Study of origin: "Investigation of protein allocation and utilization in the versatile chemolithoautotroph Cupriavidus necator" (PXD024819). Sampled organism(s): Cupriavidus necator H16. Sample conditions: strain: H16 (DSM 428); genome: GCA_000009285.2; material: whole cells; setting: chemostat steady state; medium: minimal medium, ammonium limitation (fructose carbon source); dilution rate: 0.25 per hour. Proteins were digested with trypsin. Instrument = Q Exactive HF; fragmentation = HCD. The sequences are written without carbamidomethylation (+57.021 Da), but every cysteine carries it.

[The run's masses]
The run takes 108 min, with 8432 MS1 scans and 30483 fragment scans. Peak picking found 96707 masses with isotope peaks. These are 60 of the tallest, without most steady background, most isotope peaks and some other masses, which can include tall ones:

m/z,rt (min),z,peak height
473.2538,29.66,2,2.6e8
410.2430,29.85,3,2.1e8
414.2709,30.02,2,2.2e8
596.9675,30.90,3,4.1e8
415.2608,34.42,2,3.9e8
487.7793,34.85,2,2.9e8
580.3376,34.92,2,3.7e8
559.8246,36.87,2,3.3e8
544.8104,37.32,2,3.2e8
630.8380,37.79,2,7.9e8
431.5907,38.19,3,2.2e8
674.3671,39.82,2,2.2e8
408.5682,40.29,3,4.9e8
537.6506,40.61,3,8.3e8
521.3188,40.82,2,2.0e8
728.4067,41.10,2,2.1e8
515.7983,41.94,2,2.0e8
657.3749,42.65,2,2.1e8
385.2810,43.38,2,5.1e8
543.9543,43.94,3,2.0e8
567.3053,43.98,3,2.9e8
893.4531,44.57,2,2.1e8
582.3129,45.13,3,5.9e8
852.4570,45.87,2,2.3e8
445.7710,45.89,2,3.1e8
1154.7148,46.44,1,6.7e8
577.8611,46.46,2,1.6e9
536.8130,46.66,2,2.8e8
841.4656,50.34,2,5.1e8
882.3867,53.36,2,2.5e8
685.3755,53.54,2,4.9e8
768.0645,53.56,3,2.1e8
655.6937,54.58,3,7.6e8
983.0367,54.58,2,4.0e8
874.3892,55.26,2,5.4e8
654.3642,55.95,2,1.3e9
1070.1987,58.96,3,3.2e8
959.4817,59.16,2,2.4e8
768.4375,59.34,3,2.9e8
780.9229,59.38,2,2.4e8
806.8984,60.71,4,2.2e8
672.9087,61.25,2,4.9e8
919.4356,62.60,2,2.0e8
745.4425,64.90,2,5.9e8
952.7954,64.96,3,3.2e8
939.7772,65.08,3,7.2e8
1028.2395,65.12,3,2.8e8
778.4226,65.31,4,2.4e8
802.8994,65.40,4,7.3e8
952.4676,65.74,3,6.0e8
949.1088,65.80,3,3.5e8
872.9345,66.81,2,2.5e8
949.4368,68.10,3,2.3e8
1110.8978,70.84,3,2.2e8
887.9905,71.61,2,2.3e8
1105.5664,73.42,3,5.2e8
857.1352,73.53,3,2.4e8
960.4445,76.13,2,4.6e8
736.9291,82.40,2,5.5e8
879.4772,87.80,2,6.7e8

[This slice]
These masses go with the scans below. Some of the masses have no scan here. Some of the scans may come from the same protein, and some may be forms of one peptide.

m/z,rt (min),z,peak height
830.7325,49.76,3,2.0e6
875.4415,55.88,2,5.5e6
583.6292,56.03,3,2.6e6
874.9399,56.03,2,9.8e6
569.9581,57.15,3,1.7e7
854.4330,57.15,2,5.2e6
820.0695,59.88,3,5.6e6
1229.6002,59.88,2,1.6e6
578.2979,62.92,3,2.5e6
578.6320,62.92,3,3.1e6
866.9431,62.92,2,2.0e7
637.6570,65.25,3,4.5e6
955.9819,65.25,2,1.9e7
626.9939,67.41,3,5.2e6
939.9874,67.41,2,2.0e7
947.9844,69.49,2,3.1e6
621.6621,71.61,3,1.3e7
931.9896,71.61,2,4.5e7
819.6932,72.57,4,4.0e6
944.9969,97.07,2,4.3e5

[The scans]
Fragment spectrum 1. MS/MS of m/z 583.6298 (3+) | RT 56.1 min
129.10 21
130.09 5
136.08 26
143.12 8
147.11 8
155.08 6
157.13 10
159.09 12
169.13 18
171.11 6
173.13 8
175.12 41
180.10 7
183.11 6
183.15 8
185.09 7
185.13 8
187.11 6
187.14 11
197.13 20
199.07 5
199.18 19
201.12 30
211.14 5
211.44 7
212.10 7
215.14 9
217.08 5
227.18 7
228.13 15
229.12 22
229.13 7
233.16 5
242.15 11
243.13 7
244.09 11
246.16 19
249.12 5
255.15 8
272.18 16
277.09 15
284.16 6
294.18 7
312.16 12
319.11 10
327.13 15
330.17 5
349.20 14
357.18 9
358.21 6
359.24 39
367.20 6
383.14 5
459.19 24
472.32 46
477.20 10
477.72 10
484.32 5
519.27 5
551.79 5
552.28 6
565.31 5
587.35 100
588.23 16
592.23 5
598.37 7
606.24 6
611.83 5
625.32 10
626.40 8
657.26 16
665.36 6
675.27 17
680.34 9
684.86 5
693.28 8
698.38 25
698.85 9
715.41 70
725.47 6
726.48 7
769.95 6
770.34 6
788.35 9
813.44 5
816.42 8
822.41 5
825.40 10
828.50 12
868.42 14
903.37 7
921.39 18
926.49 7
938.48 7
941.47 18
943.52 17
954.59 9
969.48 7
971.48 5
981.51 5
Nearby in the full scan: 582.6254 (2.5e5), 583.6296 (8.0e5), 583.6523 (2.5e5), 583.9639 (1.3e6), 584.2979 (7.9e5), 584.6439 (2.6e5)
Suggested sequence: ESLM(ox)ESIDIQDIIAR (prob. 99%)
Source protein: Fumarate hydratase class I (fumA, Q0K8Q6)
Fragment matches: IA-CO internal (157.13); SL-CO internal (173.13); y1 (175.12); SL-H2O internal (183.11); IA internal (185.13); b2-H2O (199.07); II-CO internal (199.18); SL internal (201.12); b2 (217.08); II internal (227.18); ID internal (229.12); y2-NH3 (229.13); IQ internal (242.15); QD internal (244.09); y2 (246.16); M(ox)E internal (277.09); y5 2+ (294.18); b3-H2O (312.16); b3 (330.17); y6-H2O 2+ (349.20); DIQ internal (357.18); y6 2+ (358.21); y3 (359.24); b4-H2O (459.19); y4 (472.32); b4 (477.20); y5 (587.35); b5-H2O (588.23); b5 (606.24); b6-H2O (675.27); b6 (693.28); y6-NH3 (698.38); y6 (715.41); b7-H2O (788.35); y7 (828.50); b8-H2O (903.37); b8 (921.39); y8-NH3 (926.49); y8 (943.52)

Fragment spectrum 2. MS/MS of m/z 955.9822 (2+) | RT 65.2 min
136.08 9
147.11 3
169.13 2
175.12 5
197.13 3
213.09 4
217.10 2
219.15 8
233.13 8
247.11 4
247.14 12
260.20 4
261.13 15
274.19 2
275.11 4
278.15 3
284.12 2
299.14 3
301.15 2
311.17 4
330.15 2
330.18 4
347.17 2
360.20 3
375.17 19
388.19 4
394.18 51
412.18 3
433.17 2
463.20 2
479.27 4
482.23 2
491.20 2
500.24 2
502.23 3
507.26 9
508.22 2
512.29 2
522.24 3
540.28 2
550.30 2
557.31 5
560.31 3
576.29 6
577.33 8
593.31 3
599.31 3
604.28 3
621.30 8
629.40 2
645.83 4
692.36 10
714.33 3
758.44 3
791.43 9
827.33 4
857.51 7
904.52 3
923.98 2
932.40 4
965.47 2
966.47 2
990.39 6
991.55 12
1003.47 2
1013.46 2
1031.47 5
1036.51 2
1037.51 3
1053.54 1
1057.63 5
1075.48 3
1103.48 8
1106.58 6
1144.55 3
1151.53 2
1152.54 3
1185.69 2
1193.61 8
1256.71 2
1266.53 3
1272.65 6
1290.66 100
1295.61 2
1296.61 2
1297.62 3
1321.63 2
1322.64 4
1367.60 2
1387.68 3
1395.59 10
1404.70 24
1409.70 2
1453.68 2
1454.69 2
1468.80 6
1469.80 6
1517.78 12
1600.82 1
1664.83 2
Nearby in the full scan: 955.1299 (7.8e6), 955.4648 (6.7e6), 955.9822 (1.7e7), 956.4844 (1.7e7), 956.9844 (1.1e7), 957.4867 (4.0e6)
Suggested sequence: FVM(ox)LNPSDSIVDW(diox)VLK (prob. 90%)
Source protein: Fumarate hydratase class I (fumA, Q0K8Q6)
Fragment matches: y1 (147.11); a2 (219.15); M(ox)L-CO internal (233.13); VM(ox) internal (247.11); b2 (247.14); y2 (260.20); M(ox)L internal (261.13); b3-CH4SO (330.18); VM(ox)L internal (360.20); M(ox)LN internal (375.17); b3 (394.18); VDW(diox) internal (433.17); a4 (479.27); PSDSI internal (500.24); b4 (507.26); b5-CH4SO (557.31); y4-NH3 (560.31); y4 (577.33); a5 (593.31); PSDSIV internal (599.31); b5-NH3 (604.28); b5 (621.30); y11 2+ (645.83); y5 (692.36); y6 (791.43); y7 (904.52); parent-CH4SO 2+ (923.98); y8 (991.55); y9 (1106.58); y10 (1193.61); y11-H2O (1272.65); y11 (1290.66); y12-NH3 (1387.68); y12 (1404.70); y13 (1517.78); y14-CH4SO (1600.82); y14 (1664.83)

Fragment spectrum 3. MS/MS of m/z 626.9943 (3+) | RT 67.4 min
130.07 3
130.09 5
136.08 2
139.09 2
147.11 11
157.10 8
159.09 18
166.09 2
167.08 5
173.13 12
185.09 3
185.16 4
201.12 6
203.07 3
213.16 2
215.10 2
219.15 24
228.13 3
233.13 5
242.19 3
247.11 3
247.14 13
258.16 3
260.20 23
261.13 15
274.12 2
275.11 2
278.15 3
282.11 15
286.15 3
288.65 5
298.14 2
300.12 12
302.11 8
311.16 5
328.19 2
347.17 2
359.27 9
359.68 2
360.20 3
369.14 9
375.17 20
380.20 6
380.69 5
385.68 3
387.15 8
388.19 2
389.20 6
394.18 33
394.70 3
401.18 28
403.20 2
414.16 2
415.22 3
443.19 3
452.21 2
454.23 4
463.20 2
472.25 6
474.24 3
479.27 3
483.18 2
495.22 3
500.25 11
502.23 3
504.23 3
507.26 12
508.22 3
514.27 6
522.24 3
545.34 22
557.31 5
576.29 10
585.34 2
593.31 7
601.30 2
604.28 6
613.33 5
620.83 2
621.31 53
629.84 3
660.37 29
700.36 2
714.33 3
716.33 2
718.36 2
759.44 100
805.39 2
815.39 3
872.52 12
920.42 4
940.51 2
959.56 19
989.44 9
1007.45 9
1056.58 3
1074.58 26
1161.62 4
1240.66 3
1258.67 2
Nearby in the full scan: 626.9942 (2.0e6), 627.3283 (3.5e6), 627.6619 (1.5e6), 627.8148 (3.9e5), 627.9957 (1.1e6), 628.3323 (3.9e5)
Compared with scan 2, this peptide measures about 31.99 Da lighter. Shared peaks include that scan's b2, b3, b4, b5, y1 and y2. Moved by the same mass: that scan's y4 to 545.34, y5 to 660.37, y6 to 759.44, y7 to 872.52, y8 to 959.56.
Suggested sequence: FVM(ox)LNPSDSIVDWVLK (prob. 99%)
Source protein: Fumarate hydratase class I (fumA, Q0K8Q6)
Fragment matches: y1-NH3 (130.09); y1 (147.11); PS-CO internal (157.10); immonium W (159.09); PS-H2O internal (167.08); SI-CO internal (173.13); PS internal (185.09); IV-CO internal (185.16); SI internal (201.12); SD internal (203.07); IV internal (213.16); VD internal (215.10); a2 (219.15); LN internal (228.13); M(ox)L-CO internal (233.13); y2-H2O (242.19); VM(ox) internal (247.11); b2 (247.14); WV-CO internal (258.16); y2 (260.20); M(ox)L internal (261.13); DW-CO internal (274.12); PSD-H2O internal (282.11); WV internal (286.15); PSD internal (300.12); DW internal (302.11); IVD internal (328.19); y3 (359.27); VM(ox)L internal (360.20); M(ox)LN internal (375.17); PSDS internal (387.15); b3 (394.18); VDW internal (401.18); NPSD internal (414.16); DSIV internal (415.22); VM(ox)LN internal (474.24); a4 (479.27); VDWV internal (500.25); b4 (507.26); IVDW internal (514.27); y4 (545.34); b5-CH4SO (557.31); a5 (593.31); b5-NH3 (604.28); y11-H2O 2+ (620.83); b5 (621.31); y11 2+ (629.84); y5 (660.37); b6 (718.36); y6 (759.44); b7 (805.39); y7 (872.52); b8 (920.42); y8 (959.56); b9-H2O (989.44); b9 (1007.45); y9-H2O (1056.58); y9 (1074.58); y10 (1161.62); y11-H2O (1240.66); y11 (1258.67)

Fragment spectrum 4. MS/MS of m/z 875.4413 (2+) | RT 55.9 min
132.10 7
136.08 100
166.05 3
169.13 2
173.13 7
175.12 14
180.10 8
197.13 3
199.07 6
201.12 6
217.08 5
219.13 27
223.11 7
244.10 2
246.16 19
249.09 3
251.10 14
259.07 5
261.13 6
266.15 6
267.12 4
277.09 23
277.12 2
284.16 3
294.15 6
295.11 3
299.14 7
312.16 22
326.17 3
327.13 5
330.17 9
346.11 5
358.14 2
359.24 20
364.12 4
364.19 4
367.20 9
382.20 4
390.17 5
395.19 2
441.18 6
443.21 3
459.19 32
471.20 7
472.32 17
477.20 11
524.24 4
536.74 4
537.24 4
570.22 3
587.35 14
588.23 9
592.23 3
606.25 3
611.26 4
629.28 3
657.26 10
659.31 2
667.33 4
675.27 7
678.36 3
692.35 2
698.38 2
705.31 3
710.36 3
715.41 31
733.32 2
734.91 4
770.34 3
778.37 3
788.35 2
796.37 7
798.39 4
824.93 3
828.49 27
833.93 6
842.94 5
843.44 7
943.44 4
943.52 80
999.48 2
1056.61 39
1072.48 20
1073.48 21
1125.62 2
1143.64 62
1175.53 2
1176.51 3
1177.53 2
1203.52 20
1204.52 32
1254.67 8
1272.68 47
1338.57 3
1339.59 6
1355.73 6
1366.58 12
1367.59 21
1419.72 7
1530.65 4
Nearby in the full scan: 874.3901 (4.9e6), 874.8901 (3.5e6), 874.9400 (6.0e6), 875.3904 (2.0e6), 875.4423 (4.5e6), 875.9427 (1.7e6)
Suggested sequence: ESLM(ox)ESIDIQDIIAR via the M+1 peak (prob. 99%)
Source protein: Fumarate hydratase class I (fumA, Q0K8Q6)
Fragment matches: SL-CO internal (173.13); y1 (175.12); b2-H2O (199.07); SL internal (201.12); b2 (217.08); y2 (246.16); M(ox)E-CO internal (249.09); M(ox)E-H2O internal (259.07); LM(ox) internal (261.13); M(ox)E internal (277.09); b3-H2O (312.16); b3 (330.17); M(ox)ES-H2O internal (346.11); y3 (359.24); M(ox)ES internal (364.12); LM(ox)E internal (390.17); b4-H2O (459.19); y4 (472.32); b4 (477.20); y5 (587.35); b5-H2O (588.23); b5 (606.25); b6-CH4SO (629.28); b6-H2O (675.27); y12-CH4SO 2+ (678.36); y6-NH3 (698.38); y12 2+ (710.36); y6 (715.41); b7-H2O (788.35); y7 (828.49); parent-CH4SO 2+ (842.94); parent-CH4SO 2+ iso1 (843.44); y8 (943.52); y9 (1056.61); y10-H2O (1125.62); y10 (1143.64); y11-H2O (1254.67); y11 (1272.68); y12-CH4SO (1355.73); y12 (1419.72)

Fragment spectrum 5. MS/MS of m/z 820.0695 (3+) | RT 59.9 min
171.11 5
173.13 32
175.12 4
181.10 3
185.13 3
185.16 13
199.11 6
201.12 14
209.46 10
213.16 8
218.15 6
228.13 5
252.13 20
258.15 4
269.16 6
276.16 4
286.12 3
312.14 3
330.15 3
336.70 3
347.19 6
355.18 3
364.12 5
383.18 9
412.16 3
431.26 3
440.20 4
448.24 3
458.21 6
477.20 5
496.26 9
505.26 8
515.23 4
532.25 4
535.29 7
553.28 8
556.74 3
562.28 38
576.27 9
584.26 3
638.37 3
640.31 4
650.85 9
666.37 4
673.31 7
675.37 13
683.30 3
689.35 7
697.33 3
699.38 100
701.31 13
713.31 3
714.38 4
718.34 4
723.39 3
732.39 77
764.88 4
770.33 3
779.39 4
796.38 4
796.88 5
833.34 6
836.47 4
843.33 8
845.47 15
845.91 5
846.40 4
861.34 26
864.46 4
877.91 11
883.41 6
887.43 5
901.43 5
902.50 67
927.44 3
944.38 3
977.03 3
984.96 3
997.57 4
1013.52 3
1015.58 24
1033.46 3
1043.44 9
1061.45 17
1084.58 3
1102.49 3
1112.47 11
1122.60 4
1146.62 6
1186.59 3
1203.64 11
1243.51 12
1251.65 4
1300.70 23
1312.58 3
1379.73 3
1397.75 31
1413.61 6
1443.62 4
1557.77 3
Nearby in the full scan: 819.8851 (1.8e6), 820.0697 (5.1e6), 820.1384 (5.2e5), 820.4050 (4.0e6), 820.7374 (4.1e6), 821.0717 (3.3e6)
Suggested sequence: TVPTMGAGWCPPGMLGIGIGGTAEK (prob. 99%)
Source protein: Fumarate hydratase class I (fumA, Q0K8Q6)
Fragment matches: LG internal (171.11); a2 (173.13); PT-H2O internal (181.10); PT internal (199.11); b2 (201.12); GIG internal (228.13); PPG internal (252.13); y2-H2O (258.15); y2 (276.16); PGM internal (286.12); PTM-H2O internal (312.14); PTM internal (330.15); y3 (347.19); PPGM internal (383.18); CPPG internal (412.16); y4 (448.24); PTMGA internal (458.21); PPGML internal (496.26); y5 (505.26); PTMGAG internal (515.23); PPGMLG internal (553.28); y6 (562.28); b7-H2O (640.31); y14 2+ (650.85); y7 (675.37); b8-H2O (697.33); y15 2+ (699.38); y8-H2O (714.38); y8 (732.39); y16 2+ (779.39); y9 (845.47); b9-H2O (883.41); b9 (901.43); y10 (902.50); y11-H2O (997.57); y11 (1015.58); a10 (1033.46); b10-H2O (1043.44); b10 (1061.45); y12 (1146.62); y13 (1203.64); y14 (1300.70); b13 (1312.58); y15-H2O (1379.73); y15 (1397.75); b14 (1443.62); y16 (1557.77)

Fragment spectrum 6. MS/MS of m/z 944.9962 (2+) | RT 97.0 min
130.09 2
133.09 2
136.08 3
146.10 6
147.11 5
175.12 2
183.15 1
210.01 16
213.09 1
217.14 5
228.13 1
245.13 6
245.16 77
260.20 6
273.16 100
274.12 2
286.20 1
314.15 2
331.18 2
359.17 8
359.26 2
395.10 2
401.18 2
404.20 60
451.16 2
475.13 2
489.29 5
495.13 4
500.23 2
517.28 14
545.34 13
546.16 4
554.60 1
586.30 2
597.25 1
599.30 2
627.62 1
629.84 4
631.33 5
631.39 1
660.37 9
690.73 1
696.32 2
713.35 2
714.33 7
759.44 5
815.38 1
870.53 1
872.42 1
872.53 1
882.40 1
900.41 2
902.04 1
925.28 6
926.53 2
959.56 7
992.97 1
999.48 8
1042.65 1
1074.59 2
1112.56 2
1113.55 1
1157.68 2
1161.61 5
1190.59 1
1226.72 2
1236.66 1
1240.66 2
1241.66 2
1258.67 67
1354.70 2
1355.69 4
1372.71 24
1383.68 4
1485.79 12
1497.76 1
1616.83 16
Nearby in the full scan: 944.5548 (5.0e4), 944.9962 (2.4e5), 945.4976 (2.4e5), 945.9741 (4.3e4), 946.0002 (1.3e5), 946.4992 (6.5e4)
Compared with scan 3, this peptide measures about 10.02 Da heavier. The peaks in common include scan 3's y5, y6, y7, y8, y9, y10, y11 and y11 2+. Shifted by that mass: that scan's b3 to 404.20, b4 to 517.28, b5 to 631.33.
Suggested sequence: (+26)-FVMLNPSDSIVDWVLK (prob. 85%); something else (prob. 15%)
Source protein: Fumarate hydratase class I (fumA, Q0K8Q6)
Fragment matches: y1-NH3 (130.09); a1 (146.10); y1 (147.11); ML-CO internal (217.14); LN internal (228.13); ML internal (245.13); a2 (245.16); y2 (260.20); b2 (273.16); MLN internal (359.17); y3 (359.26); VDW internal (401.18); b3 (404.20); a4 (489.29); PSDSI internal (500.23); b4 (517.28); y4 (545.34); PSDSIV internal (599.30); y11 2+ (629.84); b5 (631.33); y5 (660.37); y6 (759.44); y7 (872.53); y8 (959.56); y9 (1074.59); y10 (1161.61); y11-H2O (1240.66); y11-H2O iso1 (1241.66); y11 (1258.67); y12-H2O (1354.70); y12-NH3 (1355.69); y12 (1372.71); y13 (1485.79); y14 (1616.83)

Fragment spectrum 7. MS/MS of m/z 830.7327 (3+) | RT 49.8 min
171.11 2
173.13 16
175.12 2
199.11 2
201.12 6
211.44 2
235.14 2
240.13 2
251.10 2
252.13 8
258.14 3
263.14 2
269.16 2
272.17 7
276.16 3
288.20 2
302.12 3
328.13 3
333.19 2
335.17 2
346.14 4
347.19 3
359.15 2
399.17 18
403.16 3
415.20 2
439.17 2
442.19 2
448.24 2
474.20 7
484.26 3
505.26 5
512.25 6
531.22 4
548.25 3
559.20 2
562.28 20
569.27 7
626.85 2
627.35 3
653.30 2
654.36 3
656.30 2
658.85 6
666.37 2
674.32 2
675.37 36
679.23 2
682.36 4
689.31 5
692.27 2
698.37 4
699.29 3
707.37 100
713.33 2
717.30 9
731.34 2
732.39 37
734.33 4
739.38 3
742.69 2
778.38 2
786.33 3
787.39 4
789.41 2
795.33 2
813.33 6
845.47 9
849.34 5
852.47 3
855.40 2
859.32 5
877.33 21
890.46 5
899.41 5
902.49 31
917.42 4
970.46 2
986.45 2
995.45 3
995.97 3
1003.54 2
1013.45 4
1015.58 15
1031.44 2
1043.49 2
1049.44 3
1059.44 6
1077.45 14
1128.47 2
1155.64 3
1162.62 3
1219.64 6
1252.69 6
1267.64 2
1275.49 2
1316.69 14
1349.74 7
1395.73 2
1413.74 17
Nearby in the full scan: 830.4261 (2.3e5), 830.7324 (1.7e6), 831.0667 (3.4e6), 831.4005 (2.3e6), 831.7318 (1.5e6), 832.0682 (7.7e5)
Compared with scan 5, this peptide measures about 31.99 Da heavier. Shared peaks include scan 5's y4, y5, y6, y7, y8, y9, y10 and y11.
Suggested sequence: TVPTM(ox)GAGWCPPGM(ox)LGIGIGGTAEK (prob. 99%)
Source protein: Fumarate hydratase class I (fumA, Q0K8Q6)
Fragment matches: LG internal (171.11); a2 (173.13); PT internal (199.11); b2 (201.12); PPG internal (252.13); y2-H2O (258.14); y2 (276.16); PGM(ox) internal (302.12); PTM(ox)-H2O internal (328.13); PTM(ox) internal (346.14); y3 (347.19); GTAE internal (359.15); PPGM(ox) internal (399.17); PTM(ox)G internal (403.16); PGM(ox)L internal (415.20); y4 (448.24); PTM(ox)GA internal (474.20); y5 (505.26); PPGM(ox)L internal (512.25); PTM(ox)GAG internal (531.22); y6 (562.28); PPGM(ox)LG internal (569.27); y14-CH4SO 2+ (626.85); y14-CH4SO 2+ iso1 (627.35); b7-H2O (656.30); y14 2+ (658.85); b7 (674.32); y7 (675.37); y15-H2O 2+ (698.37); y15 2+ (707.37); b8-H2O (713.33); b8 (731.34); y8 (732.39); y16-H2O 2+ (778.38); y16 2+ (787.39); y9 (845.47); b9-H2O (899.41); y10 (902.49); b9 (917.42); b10-CH4SO (1013.45); y11 (1015.58); b10-H2O (1059.44); b10 (1077.45); y13-CH4SO (1155.64); y12 (1162.62); y13 (1219.64); y14-CH4SO (1252.69); y14 (1316.69); y15-CH4SO (1349.74); y15-H2O (1395.73); y15 (1413.74)

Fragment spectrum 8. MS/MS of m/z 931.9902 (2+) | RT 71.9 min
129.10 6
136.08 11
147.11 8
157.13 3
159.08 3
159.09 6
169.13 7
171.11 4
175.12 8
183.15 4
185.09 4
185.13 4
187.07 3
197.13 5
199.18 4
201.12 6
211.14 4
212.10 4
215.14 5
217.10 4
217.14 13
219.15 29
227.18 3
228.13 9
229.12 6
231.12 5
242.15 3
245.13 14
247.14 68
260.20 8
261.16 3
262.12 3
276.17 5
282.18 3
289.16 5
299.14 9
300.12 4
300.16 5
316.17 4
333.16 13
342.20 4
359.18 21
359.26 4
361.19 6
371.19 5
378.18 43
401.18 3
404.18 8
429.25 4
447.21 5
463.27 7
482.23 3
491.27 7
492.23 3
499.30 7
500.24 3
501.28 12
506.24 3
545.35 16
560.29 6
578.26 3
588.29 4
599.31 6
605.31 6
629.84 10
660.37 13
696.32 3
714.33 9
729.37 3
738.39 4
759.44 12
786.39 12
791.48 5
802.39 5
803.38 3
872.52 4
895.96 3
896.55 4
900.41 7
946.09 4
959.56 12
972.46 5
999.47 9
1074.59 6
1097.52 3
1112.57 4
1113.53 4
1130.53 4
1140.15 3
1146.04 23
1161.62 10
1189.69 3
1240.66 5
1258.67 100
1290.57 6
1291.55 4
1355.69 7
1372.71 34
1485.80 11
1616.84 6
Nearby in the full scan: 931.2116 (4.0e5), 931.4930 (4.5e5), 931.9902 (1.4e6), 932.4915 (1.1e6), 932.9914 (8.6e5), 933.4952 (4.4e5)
Compared with scan 3, the neutral mass is about 16.00 Da lighter. Recurring here: scan 3's y5, y6, y7, y8, y9, y10, y11 and y11 2+. Moved by the same mass: that scan's b3 to 378.18, b4 to 491.27, b5 to 605.31.
Suggested sequence: FVMLNPSDSIVDWVLK (prob. 99%)
Source protein: Fumarate hydratase class I (fumA, Q0K8Q6)
Fragment matches: y1-H2O (129.10); y1 (147.11); immonium W (159.09); PS internal (185.09); SI internal (201.12); NP internal (212.10); ML-CO internal (217.14); a2 (219.15); LN internal (228.13); VM internal (231.12); ML internal (245.13); b2 (247.14); y2 (260.20); PSD internal (300.12); MLN internal (359.18); y3 (359.26); b3 (378.18); VDW internal (401.18); a4 (463.27); b4 (491.27); PSDSI internal (500.24); y4 (545.35); b5-NH3 (588.29); PSDSIV internal (599.31); b5 (605.31); y11 2+ (629.84); y5 (660.37); y6 (759.44); y7 (872.52); y8 (959.56); y9 (1074.59); y10 (1161.62); y11-H2O (1240.66); y11 (1258.67); y12-NH3 (1355.69); y12 (1372.71); y13 (1485.80); y14 (1616.84)

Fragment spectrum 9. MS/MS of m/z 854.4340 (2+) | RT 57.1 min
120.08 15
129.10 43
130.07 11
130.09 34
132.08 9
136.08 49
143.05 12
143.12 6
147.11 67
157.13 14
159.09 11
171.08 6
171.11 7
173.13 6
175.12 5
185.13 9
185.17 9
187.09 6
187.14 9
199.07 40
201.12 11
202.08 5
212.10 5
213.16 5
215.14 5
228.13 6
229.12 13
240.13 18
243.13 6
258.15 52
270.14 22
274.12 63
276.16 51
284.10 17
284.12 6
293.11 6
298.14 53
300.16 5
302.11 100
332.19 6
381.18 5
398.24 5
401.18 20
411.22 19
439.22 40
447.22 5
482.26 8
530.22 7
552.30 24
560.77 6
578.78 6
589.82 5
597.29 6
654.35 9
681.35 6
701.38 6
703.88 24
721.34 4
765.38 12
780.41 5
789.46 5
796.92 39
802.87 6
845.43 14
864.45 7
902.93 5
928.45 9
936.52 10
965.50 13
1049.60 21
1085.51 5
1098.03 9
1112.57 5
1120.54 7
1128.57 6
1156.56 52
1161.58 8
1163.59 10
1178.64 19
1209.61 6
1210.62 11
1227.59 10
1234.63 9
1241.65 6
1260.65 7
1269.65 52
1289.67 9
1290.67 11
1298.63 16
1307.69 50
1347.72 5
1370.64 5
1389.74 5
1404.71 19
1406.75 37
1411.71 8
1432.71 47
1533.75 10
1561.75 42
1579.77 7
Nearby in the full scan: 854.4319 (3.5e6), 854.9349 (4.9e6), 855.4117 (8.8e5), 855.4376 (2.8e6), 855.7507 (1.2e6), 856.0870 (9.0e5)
Suggested sequence: DWVEELRVELYEK (prob. 99%)
Source protein: Fumarate hydratase class I (fumA, Q0K8Q6)
Fragment matches: y1-H2O (129.10); y1-NH3 (130.09); immonium Y (136.08); y1 (147.11); immonium W (159.09); VE-CO internal (201.12); EL-CO internal (215.14); VE internal (229.12); EL internal (243.13); y2-H2O (258.15); a2 (274.12); y2 (276.16); b2-H2O (284.10); YE internal (293.11); b2 (302.11); b3 (401.18); y3 (439.22); b4 (530.22); y4 (552.30); b9 2+ (578.78); y9 2+ (589.82); y10 2+ (654.35); y5 (681.35); y11 2+ (703.88); y6 (780.41); y12 2+ (796.92); parent-H2O 2+ (845.43); b7 (928.45); y7 (936.52); y8 (1049.60); a9 (1128.57); b9 (1156.56); y9 (1178.64); a10 (1241.65); b10 (1269.65); y10-H2O (1289.67); y10-NH3 (1290.67); y10 (1307.69); y11-NH3 (1389.74); a11 (1404.71); y11 (1406.75); b11 (1432.71); a12 (1533.75); b12 (1561.75)

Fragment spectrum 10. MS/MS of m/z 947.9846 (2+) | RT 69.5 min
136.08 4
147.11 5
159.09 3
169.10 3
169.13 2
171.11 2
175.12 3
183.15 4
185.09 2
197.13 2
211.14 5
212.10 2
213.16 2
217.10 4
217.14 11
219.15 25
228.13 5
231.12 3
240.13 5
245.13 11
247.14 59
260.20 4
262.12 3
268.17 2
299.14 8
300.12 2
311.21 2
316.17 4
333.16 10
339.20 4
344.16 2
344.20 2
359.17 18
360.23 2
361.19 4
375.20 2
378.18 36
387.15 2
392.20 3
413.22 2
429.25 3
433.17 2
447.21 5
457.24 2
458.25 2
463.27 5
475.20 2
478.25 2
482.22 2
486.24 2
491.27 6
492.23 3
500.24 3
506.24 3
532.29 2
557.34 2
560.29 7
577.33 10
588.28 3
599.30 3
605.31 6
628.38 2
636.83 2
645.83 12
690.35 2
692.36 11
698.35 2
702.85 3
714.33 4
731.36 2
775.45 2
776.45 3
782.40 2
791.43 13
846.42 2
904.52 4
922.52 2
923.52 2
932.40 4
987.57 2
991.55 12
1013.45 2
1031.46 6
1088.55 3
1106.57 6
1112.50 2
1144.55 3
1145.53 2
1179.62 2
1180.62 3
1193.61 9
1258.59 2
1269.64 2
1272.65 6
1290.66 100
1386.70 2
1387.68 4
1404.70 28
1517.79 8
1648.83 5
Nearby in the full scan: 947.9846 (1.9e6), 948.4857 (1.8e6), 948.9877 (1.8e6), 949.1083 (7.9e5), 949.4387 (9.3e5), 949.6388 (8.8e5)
Relative to scan 2, the neutral mass is about 16.00 Da lighter. Shared peaks include that scan's y7, y8, y9, y10, y11, y11 2+, y12 and y13. Moved by the same mass: scan 2's b3 to 378.18, b4 to 491.27, b5 to 605.31, y14 to 1648.83.
Suggested sequence: FVMLNPSDSIVDW(diox)VLK (prob. 90%)
Source protein: Fumarate hydratase class I (fumA, Q0K8Q6)
Fragment matches: y1 (147.11); immonium W (159.09); PS internal (185.09); NP internal (212.10); IV internal (213.16); ML-CO internal (217.14); a2 (219.15); LN internal (228.13); VM internal (231.12); ML internal (245.13); b2 (247.14); y2 (260.20); PSD internal (300.12); VML internal (344.20); MLN internal (359.17); b3 (378.18); PSDS internal (387.15); VDW(diox) internal (433.17); VMLN internal (458.25); a4 (463.27); b4 (491.27); PSDSI internal (500.24); y4 (577.33); b5-NH3 (588.28); PSDSIV internal (599.30); b5 (605.31); y11-H2O 2+ (636.83); y11 2+ (645.83); y5 (692.36); y12 2+ (702.85); y6 (791.43); y7 (904.52); y8 (991.55); y9 (1106.57); y10 (1193.61); y11-H2O (1272.65); y11 (1290.66); y12-H2O (1386.70); y12-NH3 (1387.68); y12 (1404.70); y13 (1517.79); y14 (1648.83)

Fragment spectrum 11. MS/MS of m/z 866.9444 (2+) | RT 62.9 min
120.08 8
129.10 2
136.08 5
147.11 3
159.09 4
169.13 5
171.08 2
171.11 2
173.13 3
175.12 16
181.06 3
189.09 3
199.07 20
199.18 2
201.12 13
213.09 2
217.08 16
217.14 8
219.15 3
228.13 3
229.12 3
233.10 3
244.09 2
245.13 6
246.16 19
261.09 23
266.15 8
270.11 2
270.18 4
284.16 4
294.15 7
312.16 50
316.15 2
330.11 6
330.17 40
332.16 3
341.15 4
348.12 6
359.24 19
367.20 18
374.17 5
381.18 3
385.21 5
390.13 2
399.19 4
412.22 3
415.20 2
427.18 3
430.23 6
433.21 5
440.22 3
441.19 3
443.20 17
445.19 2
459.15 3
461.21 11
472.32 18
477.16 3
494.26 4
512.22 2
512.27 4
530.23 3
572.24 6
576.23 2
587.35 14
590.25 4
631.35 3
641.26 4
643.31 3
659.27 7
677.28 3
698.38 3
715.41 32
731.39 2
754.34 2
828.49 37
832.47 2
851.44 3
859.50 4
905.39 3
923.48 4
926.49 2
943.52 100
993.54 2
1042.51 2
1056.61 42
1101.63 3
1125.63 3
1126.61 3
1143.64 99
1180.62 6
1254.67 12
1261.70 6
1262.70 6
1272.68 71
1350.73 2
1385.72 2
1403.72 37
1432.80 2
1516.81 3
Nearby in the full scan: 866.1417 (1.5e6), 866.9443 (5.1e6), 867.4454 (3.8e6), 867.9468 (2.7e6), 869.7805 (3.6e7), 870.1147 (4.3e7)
Relative to scan 1, this peptide measures about 15.99 Da lighter. Recurring here: that scan's y1, y2, y3, y4, y5, y6, y7 and y8. Moved by the same mass: scan 1's b4 to 461.21, b5 to 590.25, b6 to 677.28, b8 to 905.39.
Suggested sequence: ESLMESIDIQDIIAR (prob. 99%)
Source protein: Fumarate hydratase class I (fumA, Q0K8Q6)
Fragment matches: SL-CO internal (173.13); y1 (175.12); a2 (189.09); b2-H2O (199.07); SL internal (201.12); b2 (217.08); LM-CO internal (217.14); ID internal (229.12); ME-CO internal (233.10); QD internal (244.09); LM internal (245.13); y2 (246.16); ME internal (261.09); b3-H2O (312.16); SID internal (316.15); MES-H2O internal (330.11); b3 (330.17); SLM internal (332.16); MES internal (348.12); y3 (359.24); LME internal (374.17); a4 (433.21); b4-H2O (443.20); ESID internal (445.19); b4 (461.21); y4 (472.32); b5-H2O (572.24); y5 (587.35); b5 (590.25); b6-H2O (659.27); b6 (677.28); y6-NH3 (698.38); y6 (715.41); y7 (828.49); b8 (905.39); y8-NH3 (926.49); y8 (943.52); y9 (1056.61); y10-H2O (1125.63); y10-NH3 (1126.61); y10 (1143.64); y11-H2O (1254.67); y11 (1272.68); y12-H2O (1385.72); y12 (1403.72); y13 (1516.81)

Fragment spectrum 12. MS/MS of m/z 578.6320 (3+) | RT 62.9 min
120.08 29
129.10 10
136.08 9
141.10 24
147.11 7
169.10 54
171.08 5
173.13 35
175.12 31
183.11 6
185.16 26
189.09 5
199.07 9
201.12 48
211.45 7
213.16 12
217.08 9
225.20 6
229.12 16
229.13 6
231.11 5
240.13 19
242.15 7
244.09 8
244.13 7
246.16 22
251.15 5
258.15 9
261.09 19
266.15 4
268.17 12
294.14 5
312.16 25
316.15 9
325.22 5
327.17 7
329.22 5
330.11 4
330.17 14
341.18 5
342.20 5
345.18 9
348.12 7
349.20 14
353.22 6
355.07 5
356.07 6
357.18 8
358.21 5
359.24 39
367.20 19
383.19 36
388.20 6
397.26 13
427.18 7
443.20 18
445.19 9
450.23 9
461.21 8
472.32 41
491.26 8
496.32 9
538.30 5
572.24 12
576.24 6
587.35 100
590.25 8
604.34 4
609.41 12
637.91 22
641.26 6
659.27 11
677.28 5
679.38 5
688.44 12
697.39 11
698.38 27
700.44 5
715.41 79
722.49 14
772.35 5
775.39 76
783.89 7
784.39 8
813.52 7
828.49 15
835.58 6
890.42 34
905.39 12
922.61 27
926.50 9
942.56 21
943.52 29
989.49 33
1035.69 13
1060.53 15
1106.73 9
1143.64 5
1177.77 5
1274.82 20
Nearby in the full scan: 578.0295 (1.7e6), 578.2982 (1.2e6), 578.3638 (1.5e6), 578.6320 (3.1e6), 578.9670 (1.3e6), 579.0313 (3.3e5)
Suggested sequence: ESLMESIDIQDIIAR via the M+1 peak (prob. 99%)
Source protein: Fumarate hydratase class I (fumA, Q0K8Q6)
Fragment matches: y1 (175.12); a2 (189.09); b2-H2O (199.07); b2 (217.08); y2-NH3 (229.13); y2 (246.16); b3-H2O (312.16); SID internal (316.15); MES-H2O internal (330.11); b3 (330.17); IDI internal (342.20); MES internal (348.12); y6-H2O 2+ (349.20); DIQ internal (357.18); y6 2+ (358.21); y3 (359.24); b4-H2O (443.20); ESID internal (445.19); b4 (461.21); y4 (472.32); b5-H2O (572.24); y5 (587.35); b5 (590.25); b6-H2O (659.27); b6 (677.28); y6-NH3 (698.38); y6 (715.41); b7-H2O (772.35); y7 (828.49); b8 (905.39); y8-NH3 (926.50); y8 (943.52); y10 (1143.64)

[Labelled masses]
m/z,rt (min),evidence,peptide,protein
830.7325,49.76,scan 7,TVPTM(ox)GAGWCPPGM(ox)LGIGIGGTAEK,fumA
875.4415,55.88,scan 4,ESLM(ox)ESIDIQDIIAR via the M+1 peak,fumA
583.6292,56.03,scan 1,ESLM(ox)ESIDIQDIIAR,fumA
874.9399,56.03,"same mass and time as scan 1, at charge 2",ESLM(ox)ESIDIQDIIAR,fumA
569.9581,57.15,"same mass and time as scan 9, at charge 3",DWVEELRVELYEK,fumA
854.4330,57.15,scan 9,DWVEELRVELYEK,fumA
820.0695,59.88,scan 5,TVPTMGAGWCPPGMLGIGIGGTAEK,fumA
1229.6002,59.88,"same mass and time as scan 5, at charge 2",TVPTMGAGWCPPGMLGIGIGGTAEK,fumA
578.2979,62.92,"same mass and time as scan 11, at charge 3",ESLMESIDIQDIIAR,fumA
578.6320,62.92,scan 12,ESLMESIDIQDIIAR via the M+1 peak,fumA
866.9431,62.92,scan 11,ESLMESIDIQDIIAR,fumA
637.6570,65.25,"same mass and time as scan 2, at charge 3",FVM(ox)LNPSDSIVDW(diox)VLK,fumA
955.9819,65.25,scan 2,FVM(ox)LNPSDSIVDW(diox)VLK,fumA
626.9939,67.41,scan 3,FVM(ox)LNPSDSIVDWVLK,fumA
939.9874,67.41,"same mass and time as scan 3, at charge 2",FVM(ox)LNPSDSIVDWVLK,fumA
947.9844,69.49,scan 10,FVMLNPSDSIVDW(diox)VLK,fumA
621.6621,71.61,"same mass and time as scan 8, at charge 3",FVMLNPSDSIVDWVLK,fumA
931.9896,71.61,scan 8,FVMLNPSDSIVDWVLK,fumA
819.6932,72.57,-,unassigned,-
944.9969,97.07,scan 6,(+26)-FVMLNPSDSIVDWVLK,fumA

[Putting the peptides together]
- Scans 1, 2, 3, 4, 5, 6, 7, 8, 9, 10, 11 and 12: 4 peptides of Fumarate hydratase class I (fumA, Q0K8Q6). These scans cover residues 160-200, 207-221 and 225-237 of its 507 residues.